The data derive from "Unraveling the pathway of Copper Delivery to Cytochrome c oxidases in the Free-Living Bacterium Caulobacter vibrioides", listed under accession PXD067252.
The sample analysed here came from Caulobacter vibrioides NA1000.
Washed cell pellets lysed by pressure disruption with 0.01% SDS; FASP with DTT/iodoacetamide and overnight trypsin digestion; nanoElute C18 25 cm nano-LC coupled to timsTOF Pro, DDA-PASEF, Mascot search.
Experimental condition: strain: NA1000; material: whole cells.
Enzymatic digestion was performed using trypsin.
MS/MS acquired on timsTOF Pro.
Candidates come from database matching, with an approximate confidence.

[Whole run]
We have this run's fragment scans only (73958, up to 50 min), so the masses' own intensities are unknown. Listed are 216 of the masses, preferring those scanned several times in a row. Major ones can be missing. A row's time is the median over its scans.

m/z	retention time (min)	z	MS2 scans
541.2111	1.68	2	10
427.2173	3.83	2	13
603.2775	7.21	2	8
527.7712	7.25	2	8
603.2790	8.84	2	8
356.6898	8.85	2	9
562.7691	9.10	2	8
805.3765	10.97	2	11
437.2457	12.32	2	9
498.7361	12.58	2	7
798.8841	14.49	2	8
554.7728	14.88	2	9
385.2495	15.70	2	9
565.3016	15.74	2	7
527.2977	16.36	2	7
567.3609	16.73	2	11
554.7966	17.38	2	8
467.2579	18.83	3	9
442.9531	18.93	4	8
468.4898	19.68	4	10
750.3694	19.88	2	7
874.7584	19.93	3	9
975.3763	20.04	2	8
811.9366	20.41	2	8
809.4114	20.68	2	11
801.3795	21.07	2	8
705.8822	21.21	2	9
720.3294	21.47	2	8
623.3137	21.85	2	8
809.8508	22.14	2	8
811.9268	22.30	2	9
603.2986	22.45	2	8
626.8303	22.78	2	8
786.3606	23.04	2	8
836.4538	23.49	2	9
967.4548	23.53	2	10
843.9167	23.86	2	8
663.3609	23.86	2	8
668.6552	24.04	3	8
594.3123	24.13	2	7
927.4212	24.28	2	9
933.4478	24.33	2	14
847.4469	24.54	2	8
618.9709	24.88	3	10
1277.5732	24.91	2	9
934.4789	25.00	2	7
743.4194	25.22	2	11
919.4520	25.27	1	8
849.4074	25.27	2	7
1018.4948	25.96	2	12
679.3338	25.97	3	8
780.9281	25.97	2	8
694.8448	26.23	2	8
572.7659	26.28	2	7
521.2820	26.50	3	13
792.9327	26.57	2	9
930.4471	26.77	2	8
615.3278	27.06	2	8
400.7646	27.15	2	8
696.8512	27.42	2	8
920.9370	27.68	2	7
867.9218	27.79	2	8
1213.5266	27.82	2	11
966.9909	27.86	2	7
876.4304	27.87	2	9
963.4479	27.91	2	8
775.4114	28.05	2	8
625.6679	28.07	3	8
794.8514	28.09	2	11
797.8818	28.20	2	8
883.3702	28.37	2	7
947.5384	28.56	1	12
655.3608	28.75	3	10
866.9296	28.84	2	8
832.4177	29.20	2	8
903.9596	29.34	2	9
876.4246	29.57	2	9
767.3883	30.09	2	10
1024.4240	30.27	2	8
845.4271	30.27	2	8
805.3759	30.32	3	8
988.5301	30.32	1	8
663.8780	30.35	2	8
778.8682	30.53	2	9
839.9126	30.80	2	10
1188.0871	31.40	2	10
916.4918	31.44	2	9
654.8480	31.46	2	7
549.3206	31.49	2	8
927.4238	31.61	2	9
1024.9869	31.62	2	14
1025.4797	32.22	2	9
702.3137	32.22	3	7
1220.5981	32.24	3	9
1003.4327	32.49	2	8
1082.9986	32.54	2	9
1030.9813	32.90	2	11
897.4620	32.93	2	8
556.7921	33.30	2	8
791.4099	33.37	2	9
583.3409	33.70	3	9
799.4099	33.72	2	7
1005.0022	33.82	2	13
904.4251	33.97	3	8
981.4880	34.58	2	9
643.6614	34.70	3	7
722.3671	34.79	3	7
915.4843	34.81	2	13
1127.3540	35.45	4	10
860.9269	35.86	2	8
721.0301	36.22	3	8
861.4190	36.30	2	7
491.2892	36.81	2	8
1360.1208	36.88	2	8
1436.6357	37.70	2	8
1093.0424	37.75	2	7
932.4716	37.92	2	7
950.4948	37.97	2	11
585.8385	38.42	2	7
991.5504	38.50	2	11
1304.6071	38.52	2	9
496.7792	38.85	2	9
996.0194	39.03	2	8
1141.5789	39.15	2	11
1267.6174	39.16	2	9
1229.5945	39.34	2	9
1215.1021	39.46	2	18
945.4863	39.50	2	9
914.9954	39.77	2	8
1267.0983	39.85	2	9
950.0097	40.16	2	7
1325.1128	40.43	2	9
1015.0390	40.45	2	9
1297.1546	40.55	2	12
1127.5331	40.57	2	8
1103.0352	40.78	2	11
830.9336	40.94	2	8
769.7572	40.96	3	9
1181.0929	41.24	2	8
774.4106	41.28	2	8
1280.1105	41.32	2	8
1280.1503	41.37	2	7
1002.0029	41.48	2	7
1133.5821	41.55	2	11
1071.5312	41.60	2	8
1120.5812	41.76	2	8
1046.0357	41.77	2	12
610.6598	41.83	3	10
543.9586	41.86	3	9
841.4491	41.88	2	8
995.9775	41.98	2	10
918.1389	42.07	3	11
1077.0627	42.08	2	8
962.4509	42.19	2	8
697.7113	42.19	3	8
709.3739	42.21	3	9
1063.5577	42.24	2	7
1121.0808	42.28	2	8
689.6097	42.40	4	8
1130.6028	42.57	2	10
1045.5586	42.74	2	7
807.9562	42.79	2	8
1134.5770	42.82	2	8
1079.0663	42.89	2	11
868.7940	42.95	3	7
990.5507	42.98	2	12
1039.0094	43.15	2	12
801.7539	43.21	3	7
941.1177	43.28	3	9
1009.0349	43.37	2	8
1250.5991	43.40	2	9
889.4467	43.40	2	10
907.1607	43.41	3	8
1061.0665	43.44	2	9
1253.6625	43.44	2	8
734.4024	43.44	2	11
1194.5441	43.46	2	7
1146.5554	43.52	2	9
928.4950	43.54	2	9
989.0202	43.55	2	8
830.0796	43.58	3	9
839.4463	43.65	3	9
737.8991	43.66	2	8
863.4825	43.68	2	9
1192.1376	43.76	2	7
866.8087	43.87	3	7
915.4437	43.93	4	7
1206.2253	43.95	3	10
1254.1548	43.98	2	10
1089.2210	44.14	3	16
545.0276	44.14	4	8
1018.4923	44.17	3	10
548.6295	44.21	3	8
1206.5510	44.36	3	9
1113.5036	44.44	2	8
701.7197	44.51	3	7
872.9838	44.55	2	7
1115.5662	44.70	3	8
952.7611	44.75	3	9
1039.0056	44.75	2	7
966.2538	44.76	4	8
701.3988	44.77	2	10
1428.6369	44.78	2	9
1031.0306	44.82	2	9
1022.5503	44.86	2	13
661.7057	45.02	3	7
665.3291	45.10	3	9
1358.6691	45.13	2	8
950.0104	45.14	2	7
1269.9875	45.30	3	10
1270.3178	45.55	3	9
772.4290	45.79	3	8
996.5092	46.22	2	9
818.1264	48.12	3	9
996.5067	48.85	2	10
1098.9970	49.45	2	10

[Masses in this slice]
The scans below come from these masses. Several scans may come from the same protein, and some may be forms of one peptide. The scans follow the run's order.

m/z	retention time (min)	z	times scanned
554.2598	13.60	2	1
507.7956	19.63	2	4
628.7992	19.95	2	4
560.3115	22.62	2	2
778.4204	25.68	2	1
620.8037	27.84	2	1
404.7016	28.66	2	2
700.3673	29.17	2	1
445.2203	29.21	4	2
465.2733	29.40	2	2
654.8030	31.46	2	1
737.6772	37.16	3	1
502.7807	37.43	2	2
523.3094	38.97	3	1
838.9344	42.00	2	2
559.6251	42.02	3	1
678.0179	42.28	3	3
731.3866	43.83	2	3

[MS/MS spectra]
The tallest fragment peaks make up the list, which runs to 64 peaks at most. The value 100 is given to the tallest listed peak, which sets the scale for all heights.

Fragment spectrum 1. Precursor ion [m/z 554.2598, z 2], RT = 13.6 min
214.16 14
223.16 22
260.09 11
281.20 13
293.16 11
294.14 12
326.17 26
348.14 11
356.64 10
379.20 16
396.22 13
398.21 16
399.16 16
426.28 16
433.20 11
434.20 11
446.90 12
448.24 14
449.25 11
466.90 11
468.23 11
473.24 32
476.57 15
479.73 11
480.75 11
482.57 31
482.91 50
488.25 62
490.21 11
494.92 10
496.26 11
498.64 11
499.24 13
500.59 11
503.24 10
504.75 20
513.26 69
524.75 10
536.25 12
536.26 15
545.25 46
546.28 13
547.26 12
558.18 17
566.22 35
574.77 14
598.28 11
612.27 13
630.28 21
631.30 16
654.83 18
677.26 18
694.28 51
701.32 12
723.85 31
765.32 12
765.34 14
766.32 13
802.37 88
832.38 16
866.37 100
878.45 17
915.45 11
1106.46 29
Best hit: QITAQDM[Oxidation]ER (almost certain, 99%)
Source protein: Peptidase, M16 family (CCNA_02721, A0A0H3CCX1)
Marked peaks:
- y7, 866.37
- y7-64, 802.37
- y5, 694.28
- precursor-18(2+), 545.25
- y4, 566.22
- b3-17, 326.17
- y5-17, 677.26
- a2, 214.16
- b4-18, 396.22
- y6-64, 701.32
- y6, 765.32
- y8-64, 915.45

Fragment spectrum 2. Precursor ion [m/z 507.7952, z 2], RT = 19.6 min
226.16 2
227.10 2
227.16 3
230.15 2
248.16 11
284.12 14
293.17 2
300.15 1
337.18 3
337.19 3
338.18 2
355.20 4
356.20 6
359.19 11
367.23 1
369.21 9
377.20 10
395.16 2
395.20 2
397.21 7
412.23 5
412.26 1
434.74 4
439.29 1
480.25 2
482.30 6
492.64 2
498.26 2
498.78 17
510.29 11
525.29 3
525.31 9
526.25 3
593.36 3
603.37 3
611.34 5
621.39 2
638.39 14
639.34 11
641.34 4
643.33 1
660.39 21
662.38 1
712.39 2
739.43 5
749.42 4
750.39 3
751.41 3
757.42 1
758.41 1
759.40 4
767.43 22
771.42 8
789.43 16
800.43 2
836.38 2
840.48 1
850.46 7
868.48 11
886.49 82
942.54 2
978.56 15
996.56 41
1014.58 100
Best hit: KPEGLLETK (almost certain, 99%)
Source protein: Peptidase, M16 family (CCNA_02721, A0A0H3CCX1)
Marked peaks:
- precursor, 1014.58
- y8, 886.49
- b7, 767.43
- y6, 660.39
- precursor-18(2+), 498.78
- y7, 789.43
- b6, 638.39
- int PEG, 284.12
- y2, 248.16
- b8, 868.48
- int PEGLL, 510.29
- int PEGLLE, 639.34
- y3-18, 359.19
- y3, 377.20
- b5, 525.31
- y7-18, 771.42
- b8-18, 850.46
- int PEGL, 397.21
- a7, 739.43
- b7-18, 749.42
- b3, 355.20
- b8(2+), 434.74
- b3-18, 337.19
- y5, 603.37
- b7-17, 750.39
- y2-18, 230.15
- b3-17, 338.18
- b2, 226.16
- b4-17, 395.20
- a8, 840.48

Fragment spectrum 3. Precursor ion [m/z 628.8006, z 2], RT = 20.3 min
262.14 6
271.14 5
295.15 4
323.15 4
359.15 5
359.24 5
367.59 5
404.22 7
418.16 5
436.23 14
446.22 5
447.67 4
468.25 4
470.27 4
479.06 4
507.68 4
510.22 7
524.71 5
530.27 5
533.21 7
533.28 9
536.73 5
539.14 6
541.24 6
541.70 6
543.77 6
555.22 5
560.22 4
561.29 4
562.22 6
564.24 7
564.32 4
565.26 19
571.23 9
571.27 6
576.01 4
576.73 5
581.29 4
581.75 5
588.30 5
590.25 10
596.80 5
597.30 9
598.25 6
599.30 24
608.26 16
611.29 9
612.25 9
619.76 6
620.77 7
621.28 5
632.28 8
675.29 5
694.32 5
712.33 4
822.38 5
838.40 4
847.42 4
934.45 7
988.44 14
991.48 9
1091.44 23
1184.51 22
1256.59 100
Best hit: AGHGLLDM[Oxidation]PSDK (highly likely, 90%)
Source protein: Peptidase, M16 family (CCNA_02721, A0A0H3CCX1)
Marked peaks:
- precursor, 1256.59
- b5, 436.23
- y9, 991.48
- y8, 934.45
- y2, 262.14
- precursor-64(2+), 596.80
- y4, 446.22
- b4, 323.15

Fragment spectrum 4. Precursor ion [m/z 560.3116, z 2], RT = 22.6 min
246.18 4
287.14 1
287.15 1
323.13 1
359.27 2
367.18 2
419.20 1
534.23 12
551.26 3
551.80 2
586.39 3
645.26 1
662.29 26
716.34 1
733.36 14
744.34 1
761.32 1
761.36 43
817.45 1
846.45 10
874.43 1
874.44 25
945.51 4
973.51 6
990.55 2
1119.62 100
Best hit: FRDDQVIVK (almost certain, 99%)
Source protein: Peptidase, M16 family (CCNA_02721, A0A0H3CCX1)
Marked peaks:
- precursor, 1119.62
- b6, 761.36
- b5, 662.29
- b7, 874.44
- a6, 733.36
- b4, 534.23
- a7, 846.45
- b8, 973.51
- y2, 246.18
- a8, 945.51
- y5, 586.39
- precursor-17(2+), 551.80
- y3, 359.27
- b2-17, 287.15
- b6-17, 744.34
- b5-17, 645.26
- b5-17(2+), 323.13
- b3, 419.20

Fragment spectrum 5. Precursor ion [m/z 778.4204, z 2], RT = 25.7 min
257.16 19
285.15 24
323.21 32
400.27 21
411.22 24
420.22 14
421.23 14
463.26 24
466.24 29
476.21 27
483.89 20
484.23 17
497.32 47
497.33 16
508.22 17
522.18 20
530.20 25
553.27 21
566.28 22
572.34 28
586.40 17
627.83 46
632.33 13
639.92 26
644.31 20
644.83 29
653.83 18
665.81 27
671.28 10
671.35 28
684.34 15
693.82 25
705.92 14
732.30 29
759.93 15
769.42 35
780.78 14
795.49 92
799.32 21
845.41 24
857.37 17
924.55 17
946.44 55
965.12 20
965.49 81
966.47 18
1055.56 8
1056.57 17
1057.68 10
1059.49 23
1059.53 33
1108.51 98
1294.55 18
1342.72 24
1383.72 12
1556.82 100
Best hit: TLSAQMEGQLPPKR (almost certain, 99%)
Source protein: Peptidase, M16 family (CCNA_02721, A0A0H3CCX1)
Marked peaks:
- y7, 795.49
- b9, 946.44
- y4, 497.32
- y11(2+), 627.83
- precursor-18(2+), 769.42
- y12(2+), 671.35
- b10, 1059.49
- y3, 400.27
- y9, 1055.56

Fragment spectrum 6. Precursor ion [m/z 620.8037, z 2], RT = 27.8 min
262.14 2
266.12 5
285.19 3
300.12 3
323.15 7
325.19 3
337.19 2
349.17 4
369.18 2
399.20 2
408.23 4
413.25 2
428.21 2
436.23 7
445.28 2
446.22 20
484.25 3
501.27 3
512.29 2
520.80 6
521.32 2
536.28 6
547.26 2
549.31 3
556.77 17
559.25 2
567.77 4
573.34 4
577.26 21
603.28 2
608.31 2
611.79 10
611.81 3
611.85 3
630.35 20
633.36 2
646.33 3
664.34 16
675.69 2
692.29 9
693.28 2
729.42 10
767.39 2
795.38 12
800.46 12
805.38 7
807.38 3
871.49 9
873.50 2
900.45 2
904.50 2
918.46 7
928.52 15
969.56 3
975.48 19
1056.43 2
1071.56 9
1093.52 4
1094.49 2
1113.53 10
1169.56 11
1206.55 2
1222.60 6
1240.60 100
Against scan 3, the neutral mass is about 15.99 Da lighter. Recurring here: that scan's b4, b5, y2 and y4. Shifted by that mass: that scan's y8 to 918.46, y9 to 975.48.
Best hit: AGHGLLDMPSDK (almost certain, 99%)
Source protein: Peptidase, M16 family (CCNA_02721, A0A0H3CCX1)
Marked peaks:
- precursor, 1240.60
- y5, 577.26
- y4, 446.22
- y9, 975.48
- y10(2+), 556.77
- b7, 664.34
- b8, 795.38
- y11, 1169.56
- precursor-18(2+), 611.79
- y6, 692.29
- y7, 805.38
- b5, 436.23
- b4, 323.15
- y8, 918.46
- b3, 266.12
- y3, 349.17
- b6, 549.31
- int PSD, 300.12
- b7-18, 646.33
- y2, 262.14
- b11, 1094.49
- y4-18, 428.21
- a6, 521.32
- y5-18, 559.25
- y8-18, 900.45
Probable second peptide in the scan: GAAIGAAVGGAAGAVK (2+, m/z 620.85): y5 445.28, y7 573.34, y8 630.35, y9 729.42, y10 800.46, y11 871.49, y12 928.52

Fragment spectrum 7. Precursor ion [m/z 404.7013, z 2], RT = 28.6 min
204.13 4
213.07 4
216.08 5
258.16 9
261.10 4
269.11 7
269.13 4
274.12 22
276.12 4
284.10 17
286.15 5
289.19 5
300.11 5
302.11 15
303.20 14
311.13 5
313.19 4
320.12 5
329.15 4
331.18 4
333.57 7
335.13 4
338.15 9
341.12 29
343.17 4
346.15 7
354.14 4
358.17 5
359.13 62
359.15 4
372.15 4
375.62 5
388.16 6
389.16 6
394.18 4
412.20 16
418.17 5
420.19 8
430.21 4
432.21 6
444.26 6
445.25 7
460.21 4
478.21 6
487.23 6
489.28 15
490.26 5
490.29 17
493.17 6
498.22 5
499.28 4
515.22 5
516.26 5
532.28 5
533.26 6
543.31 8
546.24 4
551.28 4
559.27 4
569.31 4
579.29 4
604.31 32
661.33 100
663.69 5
Best hit: FGDWVGK (almost certain, 99%)
Source protein: Peptidase, M16 family (CCNA_02721, A0A0H3CCX1)
Marked peaks:
- y6, 661.33
- int GDW, 359.13
- y5, 604.31
- b3-18, 302.11
- y4, 489.28
- y3, 303.20
- b3, 320.12
- y2, 204.13

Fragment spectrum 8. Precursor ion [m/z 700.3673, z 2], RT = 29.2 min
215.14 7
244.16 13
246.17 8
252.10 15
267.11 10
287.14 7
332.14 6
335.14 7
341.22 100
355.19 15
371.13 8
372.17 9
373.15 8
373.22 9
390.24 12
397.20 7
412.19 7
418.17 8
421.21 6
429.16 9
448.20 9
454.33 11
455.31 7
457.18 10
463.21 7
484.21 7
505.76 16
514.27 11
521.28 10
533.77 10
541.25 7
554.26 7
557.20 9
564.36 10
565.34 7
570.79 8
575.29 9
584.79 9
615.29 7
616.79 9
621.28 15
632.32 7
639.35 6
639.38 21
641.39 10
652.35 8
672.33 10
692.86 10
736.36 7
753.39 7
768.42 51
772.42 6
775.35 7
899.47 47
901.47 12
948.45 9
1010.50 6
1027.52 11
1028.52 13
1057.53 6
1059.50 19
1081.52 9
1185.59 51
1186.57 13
Against scan 5, the neutral mass is about 156.11 Da lighter. Recurring here: scan 5's b10. Shifted by that mass: that scan's y3 to 244.16 (y2 here), y4 to 341.22 (y3 here), y7 to 639.38 (y6 here), y9 to 899.47 (y8 here).
Best hit: TLSAQMEGQLPPK (almost certain, 99%)
Source protein: Peptidase, M16 family (CCNA_02721, A0A0H3CCX1)
Marked peaks:
- y3, 341.22
- y11, 1185.59
- y7, 768.42
- y8, 899.47
- y6, 639.38
- b10, 1059.50
- b4-18, 355.19
- y2, 244.16
- y9 M+1, 1028.52
- y9, 1027.52
- y9(2+), 514.27
- y11-17(2+), 584.79
- b2, 215.14
- b6, 632.32
- b6-17, 615.29
- y5-17, 565.34
- y9-17, 1010.50

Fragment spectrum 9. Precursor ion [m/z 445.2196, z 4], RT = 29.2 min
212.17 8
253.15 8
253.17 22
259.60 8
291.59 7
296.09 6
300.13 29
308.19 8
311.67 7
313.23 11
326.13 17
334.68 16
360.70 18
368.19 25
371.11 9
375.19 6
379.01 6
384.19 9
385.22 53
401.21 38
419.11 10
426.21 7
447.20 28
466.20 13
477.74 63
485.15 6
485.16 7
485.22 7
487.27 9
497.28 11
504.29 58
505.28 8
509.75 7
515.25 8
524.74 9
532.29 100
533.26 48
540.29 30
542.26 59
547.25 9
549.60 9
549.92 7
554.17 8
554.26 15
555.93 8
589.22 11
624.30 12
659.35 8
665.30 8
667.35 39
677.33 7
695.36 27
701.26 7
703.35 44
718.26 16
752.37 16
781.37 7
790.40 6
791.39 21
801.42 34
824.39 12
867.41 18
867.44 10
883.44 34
Best hit: IRDFYEAYYRPER (almost certain, 99%)
Source protein: Peptidase, M16 family (CCNA_02721, A0A0H3CCX1)
Marked peaks:
- b4, 532.29
- y7(2+), 477.74
- y8(2+), 542.26
- a4, 504.29
- b3, 385.22
- y8-18(2+), 533.26
- y5-17, 703.35
- a5, 667.35
- y3, 401.21
- y6, 883.44
- y4-17, 540.29
- b5, 695.36
- b3-17, 368.19
- b2-17, 253.17
- y5(2+), 360.70
- b6, 824.39
- y3-17, 384.19
- b4-17, 515.25
- b5-18, 677.33

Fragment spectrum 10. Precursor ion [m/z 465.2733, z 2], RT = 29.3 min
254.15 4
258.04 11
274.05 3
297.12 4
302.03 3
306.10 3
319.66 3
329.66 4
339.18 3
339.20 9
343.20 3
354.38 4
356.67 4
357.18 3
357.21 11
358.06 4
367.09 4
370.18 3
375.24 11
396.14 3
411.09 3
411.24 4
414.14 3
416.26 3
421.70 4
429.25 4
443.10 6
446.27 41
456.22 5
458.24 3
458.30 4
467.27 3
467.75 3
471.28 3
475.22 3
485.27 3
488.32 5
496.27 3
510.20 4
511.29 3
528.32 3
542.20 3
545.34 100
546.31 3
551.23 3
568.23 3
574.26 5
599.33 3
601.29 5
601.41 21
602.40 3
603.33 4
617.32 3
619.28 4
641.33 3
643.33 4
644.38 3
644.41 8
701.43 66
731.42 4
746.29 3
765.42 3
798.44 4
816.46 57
Best hit: LDGVVASIR (almost certain, 99%)
Source protein: Peptidase, M16 family (CCNA_02721, A0A0H3CCX1)
Marked peaks:
- y5, 545.34
- y7, 701.43
- y8, 816.46
- y4, 446.27
- y3, 375.24
- int VVAS, 357.21
- y6, 644.41
- y4-17, 429.25
- y5-17, 528.32

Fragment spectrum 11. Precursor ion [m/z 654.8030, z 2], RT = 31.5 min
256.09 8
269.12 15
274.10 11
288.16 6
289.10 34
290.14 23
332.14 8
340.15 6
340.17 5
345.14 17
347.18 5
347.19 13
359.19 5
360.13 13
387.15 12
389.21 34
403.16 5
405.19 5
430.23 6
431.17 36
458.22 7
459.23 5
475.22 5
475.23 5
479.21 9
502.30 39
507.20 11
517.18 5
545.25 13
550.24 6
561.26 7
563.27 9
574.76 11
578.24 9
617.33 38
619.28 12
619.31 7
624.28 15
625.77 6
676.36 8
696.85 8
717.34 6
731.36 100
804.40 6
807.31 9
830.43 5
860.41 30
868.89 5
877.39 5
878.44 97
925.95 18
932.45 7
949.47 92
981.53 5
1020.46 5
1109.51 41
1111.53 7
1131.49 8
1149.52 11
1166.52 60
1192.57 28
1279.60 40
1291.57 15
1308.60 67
Best hit: AAGC[Carbamidomethyl]AFNDIVDR (almost certain, 99%)
Source protein: 4-hydroxybenzoate octaprenyltransferase (ubiA, A0A0H3CBU3)
Marked peaks:
- y6, 731.36
- y7, 878.44
- y8, 949.47
- precursor, 1308.60
- y10, 1166.52
- y9, 1109.51
- y4, 502.30
- y5, 617.33
- b5, 431.17
- int AGC[Carbamidomethyl], 289.10
- y3, 389.21
- y7-18, 860.41
- y2, 290.14
- b4, 360.13
- y11(2+), 619.28
- y10-18(2+), 574.76
- b6, 578.24
- b8, 807.31
- a4, 332.14
- y8-17, 932.45
- a6, 550.24
- y8(2+), 475.23

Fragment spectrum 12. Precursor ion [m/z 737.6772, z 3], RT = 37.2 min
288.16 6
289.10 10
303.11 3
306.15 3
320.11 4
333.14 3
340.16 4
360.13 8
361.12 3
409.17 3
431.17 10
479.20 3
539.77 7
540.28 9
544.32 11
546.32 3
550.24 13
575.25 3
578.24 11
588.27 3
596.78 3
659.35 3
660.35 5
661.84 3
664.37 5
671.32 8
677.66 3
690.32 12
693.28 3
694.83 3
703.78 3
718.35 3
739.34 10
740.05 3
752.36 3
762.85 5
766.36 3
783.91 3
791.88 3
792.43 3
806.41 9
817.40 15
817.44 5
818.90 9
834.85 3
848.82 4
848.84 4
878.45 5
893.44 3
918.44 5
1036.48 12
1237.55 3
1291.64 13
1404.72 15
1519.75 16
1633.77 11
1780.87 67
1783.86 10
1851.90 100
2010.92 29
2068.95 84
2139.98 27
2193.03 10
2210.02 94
Against scan 11, the neutral mass is about 902.42 Da heavier. Shared peaks include that scan's b4, b5 and b6. Shifted by that mass: scan 11's y3 to 1291.64 (y11 here), y4 to 1404.72 (y12 here), y5 to 1519.75 (y13 here), y6 to 1633.77 (y14 here), y7 to 1780.87 (y15 here).
Best hit: AAGC[Carbamidomethyl]AFNDIVDRDFDAQVAR (almost certain, 99%)
Source protein: 4-hydroxybenzoate octaprenyltransferase (ubiA, A0A0H3CBU3)
Marked peaks:
- y16, 1851.90
- y18, 2068.95
- y15, 1780.87
- y19, 2139.98
- y13, 1519.75
- y12, 1404.72
- y14(2+), 817.40
- y11, 1291.64
- a6, 550.24
- y18(3+), 690.32
- y14, 1633.77
- y5, 544.32
- b6, 578.24
- int AGC[Carbamidomethyl], 289.10
- b5, 431.17
- y7, 806.41
- b4, 360.13
- y6, 659.35
- y10(2+), 596.78
- y10-17(2+), 588.27

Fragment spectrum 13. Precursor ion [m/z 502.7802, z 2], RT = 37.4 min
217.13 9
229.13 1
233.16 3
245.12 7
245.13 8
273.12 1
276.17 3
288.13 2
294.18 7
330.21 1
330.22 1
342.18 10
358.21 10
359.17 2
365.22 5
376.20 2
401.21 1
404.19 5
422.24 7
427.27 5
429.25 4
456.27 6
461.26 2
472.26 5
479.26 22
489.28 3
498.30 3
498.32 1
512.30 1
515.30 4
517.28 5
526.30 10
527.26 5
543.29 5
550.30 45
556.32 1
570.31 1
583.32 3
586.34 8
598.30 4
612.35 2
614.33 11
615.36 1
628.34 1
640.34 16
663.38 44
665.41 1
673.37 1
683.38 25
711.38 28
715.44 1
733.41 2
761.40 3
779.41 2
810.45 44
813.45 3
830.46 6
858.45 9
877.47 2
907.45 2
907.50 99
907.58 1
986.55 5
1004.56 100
Best hit: PPFIAGGAFK (almost certain, 99%)
Source protein: Peptidase, M16 family (CCNA_02721, A0A0H3CCX1)
Marked peaks:
- precursor, 1004.56
- y9, 907.50
- y6, 550.30
- y7, 663.38
- y8, 810.45
- b8, 711.38
- a8, 683.38
- y5, 479.26
- b7, 640.34
- b5, 526.30
- b3, 342.18
- int PF-28, 217.13
- b9, 858.45
- int PF, 245.13
- y4, 422.24
- y2, 294.18
- a9, 830.46
- int PFIAGG, 543.29
- y3, 365.22
- int PFIA, 429.25
- a5, 498.30
- y2-18, 276.17
- b6, 583.32
- a7, 612.35

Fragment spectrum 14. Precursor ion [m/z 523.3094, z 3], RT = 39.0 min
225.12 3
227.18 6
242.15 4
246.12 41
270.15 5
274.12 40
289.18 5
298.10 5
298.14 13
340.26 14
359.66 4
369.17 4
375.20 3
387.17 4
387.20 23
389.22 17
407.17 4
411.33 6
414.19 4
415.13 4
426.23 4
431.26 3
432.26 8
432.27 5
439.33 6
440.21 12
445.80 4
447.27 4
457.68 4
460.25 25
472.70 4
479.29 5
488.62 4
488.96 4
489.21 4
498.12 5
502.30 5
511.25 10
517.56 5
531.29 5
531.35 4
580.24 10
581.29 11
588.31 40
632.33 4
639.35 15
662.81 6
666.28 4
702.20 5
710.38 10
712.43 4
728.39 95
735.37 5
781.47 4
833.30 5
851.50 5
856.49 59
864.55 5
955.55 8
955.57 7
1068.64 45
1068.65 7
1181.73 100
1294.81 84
Best hit: SWLLLVKPEAAAAAK (almost certain, 99%)
Source protein: Peptidase, M16 family (CCNA_02721, A0A0H3CCX1)
Marked peaks:
- y12, 1181.73
- y8, 728.39
- y13, 1294.81
- y9, 856.49
- y11, 1068.64
- a2, 246.12
- b2, 274.12
- b3, 387.20
- int LLL, 340.26
- int PEA, 298.14
- y8-18, 710.38
- int PEAAAA, 511.25
- y10, 955.55
- int LLLV, 439.33
- int LL, 227.18
- y6, 502.30
- y13(3+), 432.27
- b6, 712.43
- y5, 431.26

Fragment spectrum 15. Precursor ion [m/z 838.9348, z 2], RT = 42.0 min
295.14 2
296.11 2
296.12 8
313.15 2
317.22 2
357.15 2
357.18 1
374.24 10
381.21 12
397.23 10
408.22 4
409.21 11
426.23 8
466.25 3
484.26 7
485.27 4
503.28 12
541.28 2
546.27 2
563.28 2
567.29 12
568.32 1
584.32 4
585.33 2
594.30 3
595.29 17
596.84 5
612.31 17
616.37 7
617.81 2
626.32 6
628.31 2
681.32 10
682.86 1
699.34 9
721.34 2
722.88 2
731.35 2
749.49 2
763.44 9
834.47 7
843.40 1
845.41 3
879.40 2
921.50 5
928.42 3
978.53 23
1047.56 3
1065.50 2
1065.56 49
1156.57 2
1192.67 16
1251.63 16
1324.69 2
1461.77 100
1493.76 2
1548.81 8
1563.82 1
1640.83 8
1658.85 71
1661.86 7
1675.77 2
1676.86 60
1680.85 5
Best hit: QSPLWSGSAFIEGGLK (almost certain, 99%)
Source protein: Peptidase, M16 family (CCNA_02721, A0A0H3CCX1)
Marked peaks:
- y14, 1461.77
- precursor, 1676.86
- y11, 1065.56
- y10, 978.53
- b5-17, 595.29
- b5, 612.31
- y12, 1251.63
- y5, 503.28
- b4-17, 409.21
- int PLW, 397.23
- y4, 374.24
- b6, 699.34
- y7, 763.44
- y15, 1548.81
- b4, 426.23
- b3-17, 296.12
- int SPLW, 484.26
- y6, 616.37
- y8, 834.47
- y12(2+), 626.32
- y9, 921.50
- b4-18, 408.22
- a5, 584.32
- y5-18, 485.27
- b5-18, 594.30
- b3, 313.15
- b11-18, 1156.57
- int PLWSGS, 628.31
- y14-17(2+), 722.88
- int PLWSG, 541.28
- y12-17(2+), 617.81
- y3, 317.22
- b3-18, 295.14
- b8, 843.40
- int IEGG, 357.18
- y13(2+), 682.86

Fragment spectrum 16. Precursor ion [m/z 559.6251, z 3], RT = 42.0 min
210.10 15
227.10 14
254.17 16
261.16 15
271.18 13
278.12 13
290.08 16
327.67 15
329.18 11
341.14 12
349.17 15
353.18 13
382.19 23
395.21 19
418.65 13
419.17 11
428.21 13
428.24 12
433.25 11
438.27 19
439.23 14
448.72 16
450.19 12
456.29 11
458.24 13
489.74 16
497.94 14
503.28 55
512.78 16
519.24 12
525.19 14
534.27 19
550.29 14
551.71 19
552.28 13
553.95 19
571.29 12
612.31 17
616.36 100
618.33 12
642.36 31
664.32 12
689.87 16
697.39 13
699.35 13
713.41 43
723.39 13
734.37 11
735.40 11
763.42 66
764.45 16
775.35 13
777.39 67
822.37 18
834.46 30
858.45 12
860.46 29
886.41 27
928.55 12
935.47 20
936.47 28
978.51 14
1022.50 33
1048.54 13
Same neutral mass as scan 15, in a different charge state and at about the same time. Recurring here: scan 15's b5, b6, y5, y6, y7, y8 and y10.
Best hit: QSPLWSGSAFIEGGLK (highly likely, 90%)
Source protein: Peptidase, M16 family (CCNA_02721, A0A0H3CCX1)
Marked peaks:
- y6, 616.36
- y7, 763.42
- y5, 503.28
- y8, 834.46
- precursor-17(3+), 553.95
- b5, 612.31
- y10, 978.51
- b6, 699.35
- y11-17, 1048.54

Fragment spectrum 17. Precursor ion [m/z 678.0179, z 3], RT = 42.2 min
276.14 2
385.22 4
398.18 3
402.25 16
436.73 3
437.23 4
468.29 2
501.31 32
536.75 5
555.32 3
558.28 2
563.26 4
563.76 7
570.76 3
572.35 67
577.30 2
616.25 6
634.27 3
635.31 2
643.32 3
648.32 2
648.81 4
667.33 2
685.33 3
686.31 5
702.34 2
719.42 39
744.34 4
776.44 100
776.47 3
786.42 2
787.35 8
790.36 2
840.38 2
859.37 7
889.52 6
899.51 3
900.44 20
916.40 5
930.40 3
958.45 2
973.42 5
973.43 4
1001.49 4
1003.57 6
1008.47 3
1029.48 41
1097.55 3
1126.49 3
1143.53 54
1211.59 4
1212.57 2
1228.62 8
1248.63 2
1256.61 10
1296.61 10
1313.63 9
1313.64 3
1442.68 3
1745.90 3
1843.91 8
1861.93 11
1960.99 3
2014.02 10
Best hit: AVDERDTLENLGFAVLNR (almost certain, 99%)
Source protein: Peptidase, M16 family (CCNA_02721, A0A0H3CCX1)
Marked peaks:
- y7, 776.44
- y5, 572.35
- b10, 1143.53
- b9, 1029.48
- y6, 719.42
- y4, 501.31
- b8, 900.44
- y3, 402.25
- y16, 1861.93
- b12-17, 1296.61
- b11, 1256.61
- y16-18, 1843.91
- b7, 787.35
- b10-17(2+), 563.76
- y9, 1003.57
- y8, 889.52
- b6, 686.31
- b10-18(2+), 563.26
- a9, 1001.49
- y3-17, 385.22
- b12-17(2+), 648.81
- b10-17, 1126.49
- b12, 1313.64
- y5-17, 555.32
- y17, 1960.99
- b13-18, 1442.68
- int GFA, 276.14
- b12-18(2+), 648.32

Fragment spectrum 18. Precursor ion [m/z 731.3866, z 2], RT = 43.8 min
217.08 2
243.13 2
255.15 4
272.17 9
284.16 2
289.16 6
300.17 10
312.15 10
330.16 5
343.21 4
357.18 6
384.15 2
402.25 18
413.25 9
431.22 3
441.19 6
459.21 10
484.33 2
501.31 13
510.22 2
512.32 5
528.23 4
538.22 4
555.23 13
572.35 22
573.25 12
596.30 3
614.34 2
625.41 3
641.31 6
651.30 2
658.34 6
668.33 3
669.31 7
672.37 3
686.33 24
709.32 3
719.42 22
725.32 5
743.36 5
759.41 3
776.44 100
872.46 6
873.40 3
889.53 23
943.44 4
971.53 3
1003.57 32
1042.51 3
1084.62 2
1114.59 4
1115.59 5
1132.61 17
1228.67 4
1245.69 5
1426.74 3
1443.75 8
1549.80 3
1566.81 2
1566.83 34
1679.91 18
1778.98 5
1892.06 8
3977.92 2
Against scan 17, the neutral mass is about 570.27 Da lighter. The peaks in common include that scan's y3, y4, y5, y6, y7, y8 and y9. Shifted by that mass: that scan's b7 to 217.08 (b2 here), b8 to 330.16 (b3 here), b9 to 459.21 (b4 here), b10 to 573.25 (b5 here), b11 to 686.33 (b6 here).
Best hit: DTLENLGFAVLNR (almost certain, 99%)
Source protein: Peptidase, M16 family (CCNA_02721, A0A0H3CCX1)
Marked peaks:
- y7, 776.44
- y9, 1003.57
- b6, 686.33
- y8, 889.53
- y5, 572.35
- y6, 719.42
- y3, 402.25
- y10, 1132.61
- y4, 501.31
- b5, 573.25
- b3-18, 312.15
- b4, 459.21
- b6-17, 669.31
- a6, 658.34
- int LEN, 357.18
- b4-18, 441.19
- y2, 289.16
- y11, 1245.69
- b3, 330.16
- b7, 743.36
- y10-17, 1115.59
- y10-18, 1114.59
- b9-18, 943.44
- y11-17, 1228.67
- b6-18, 668.33
- b8-17, 873.40
- y7-17, 759.41
- a4, 431.22
- b2, 217.08
- int LE, 243.13
Probable second peptide in the scan: WLLVLPNGDVLVAESNKPAR (3+, m/z 731.08): b2 300.17, y3 343.21, b3 413.25, b4 512.32, b5 625.41, y6 672.37, y8 872.46, y9 971.53, y15 1566.83, y16 1679.91, y17 1778.98, y18 1892.06

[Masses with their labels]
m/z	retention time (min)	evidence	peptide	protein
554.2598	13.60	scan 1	QITAQDM[Oxidation]ER	Peptidase, M16 family (A0A0H3CCX1)
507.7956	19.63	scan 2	KPEGLLETK	Peptidase, M16 family (A0A0H3CCX1)
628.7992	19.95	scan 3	AGHGLLDM[Oxidation]PSDK	Peptidase, M16 family (A0A0H3CCX1)
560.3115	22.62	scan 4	FRDDQVIVK	Peptidase, M16 family (A0A0H3CCX1)
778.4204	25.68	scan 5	TLSAQMEGQLPPKR	Peptidase, M16 family (A0A0H3CCX1)
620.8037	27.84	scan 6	AGHGLLDMPSDK	Peptidase, M16 family (A0A0H3CCX1)
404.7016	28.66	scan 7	FGDWVGK	Peptidase, M16 family (A0A0H3CCX1)
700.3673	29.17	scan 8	TLSAQMEGQLPPK	Peptidase, M16 family (A0A0H3CCX1)
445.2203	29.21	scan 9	IRDFYEAYYRPER	Peptidase, M16 family (A0A0H3CCX1)
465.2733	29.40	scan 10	LDGVVASIR	Peptidase, M16 family (A0A0H3CCX1)
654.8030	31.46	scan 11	AAGC[Carbamidomethyl]AFNDIVDR	ubiA
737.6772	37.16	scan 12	AAGC[Carbamidomethyl]AFNDIVDRDFDAQVAR	ubiA
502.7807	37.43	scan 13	PPFIAGGAFK	Peptidase, M16 family (A0A0H3CCX1)
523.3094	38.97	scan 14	SWLLLVKPEAAAAAK	Peptidase, M16 family (A0A0H3CCX1)
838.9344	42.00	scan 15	QSPLWSGSAFIEGGLK	Peptidase, M16 family (A0A0H3CCX1)
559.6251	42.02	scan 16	QSPLWSGSAFIEGGLK	Peptidase, M16 family (A0A0H3CCX1)
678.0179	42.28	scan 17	AVDERDTLENLGFAVLNR	Peptidase, M16 family (A0A0H3CCX1)
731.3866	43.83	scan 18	DTLENLGFAVLNR	Peptidase, M16 family (A0A0H3CCX1)

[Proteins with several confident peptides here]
- Scans 1, 2, 3, 4, 5, 6, 7, 8, 9, 10, 13, 14, 15, 16, 17 and 18: 14 peptides of Peptidase, M16 family (CCNA_02721, A0A0H3CCX1). These scans cover residues 222-235, 252-264, 286-292, 330-356, 367-376, 576-584, 587-623, 872-880 and 962-976 of its 976 residues.
- Scans 11 and 12: 2 peptides of 4-hydroxybenzoate octaprenyltransferase (ubiA, A0A0H3CBU3). These scans cover residues 82-101 of its 315 residues.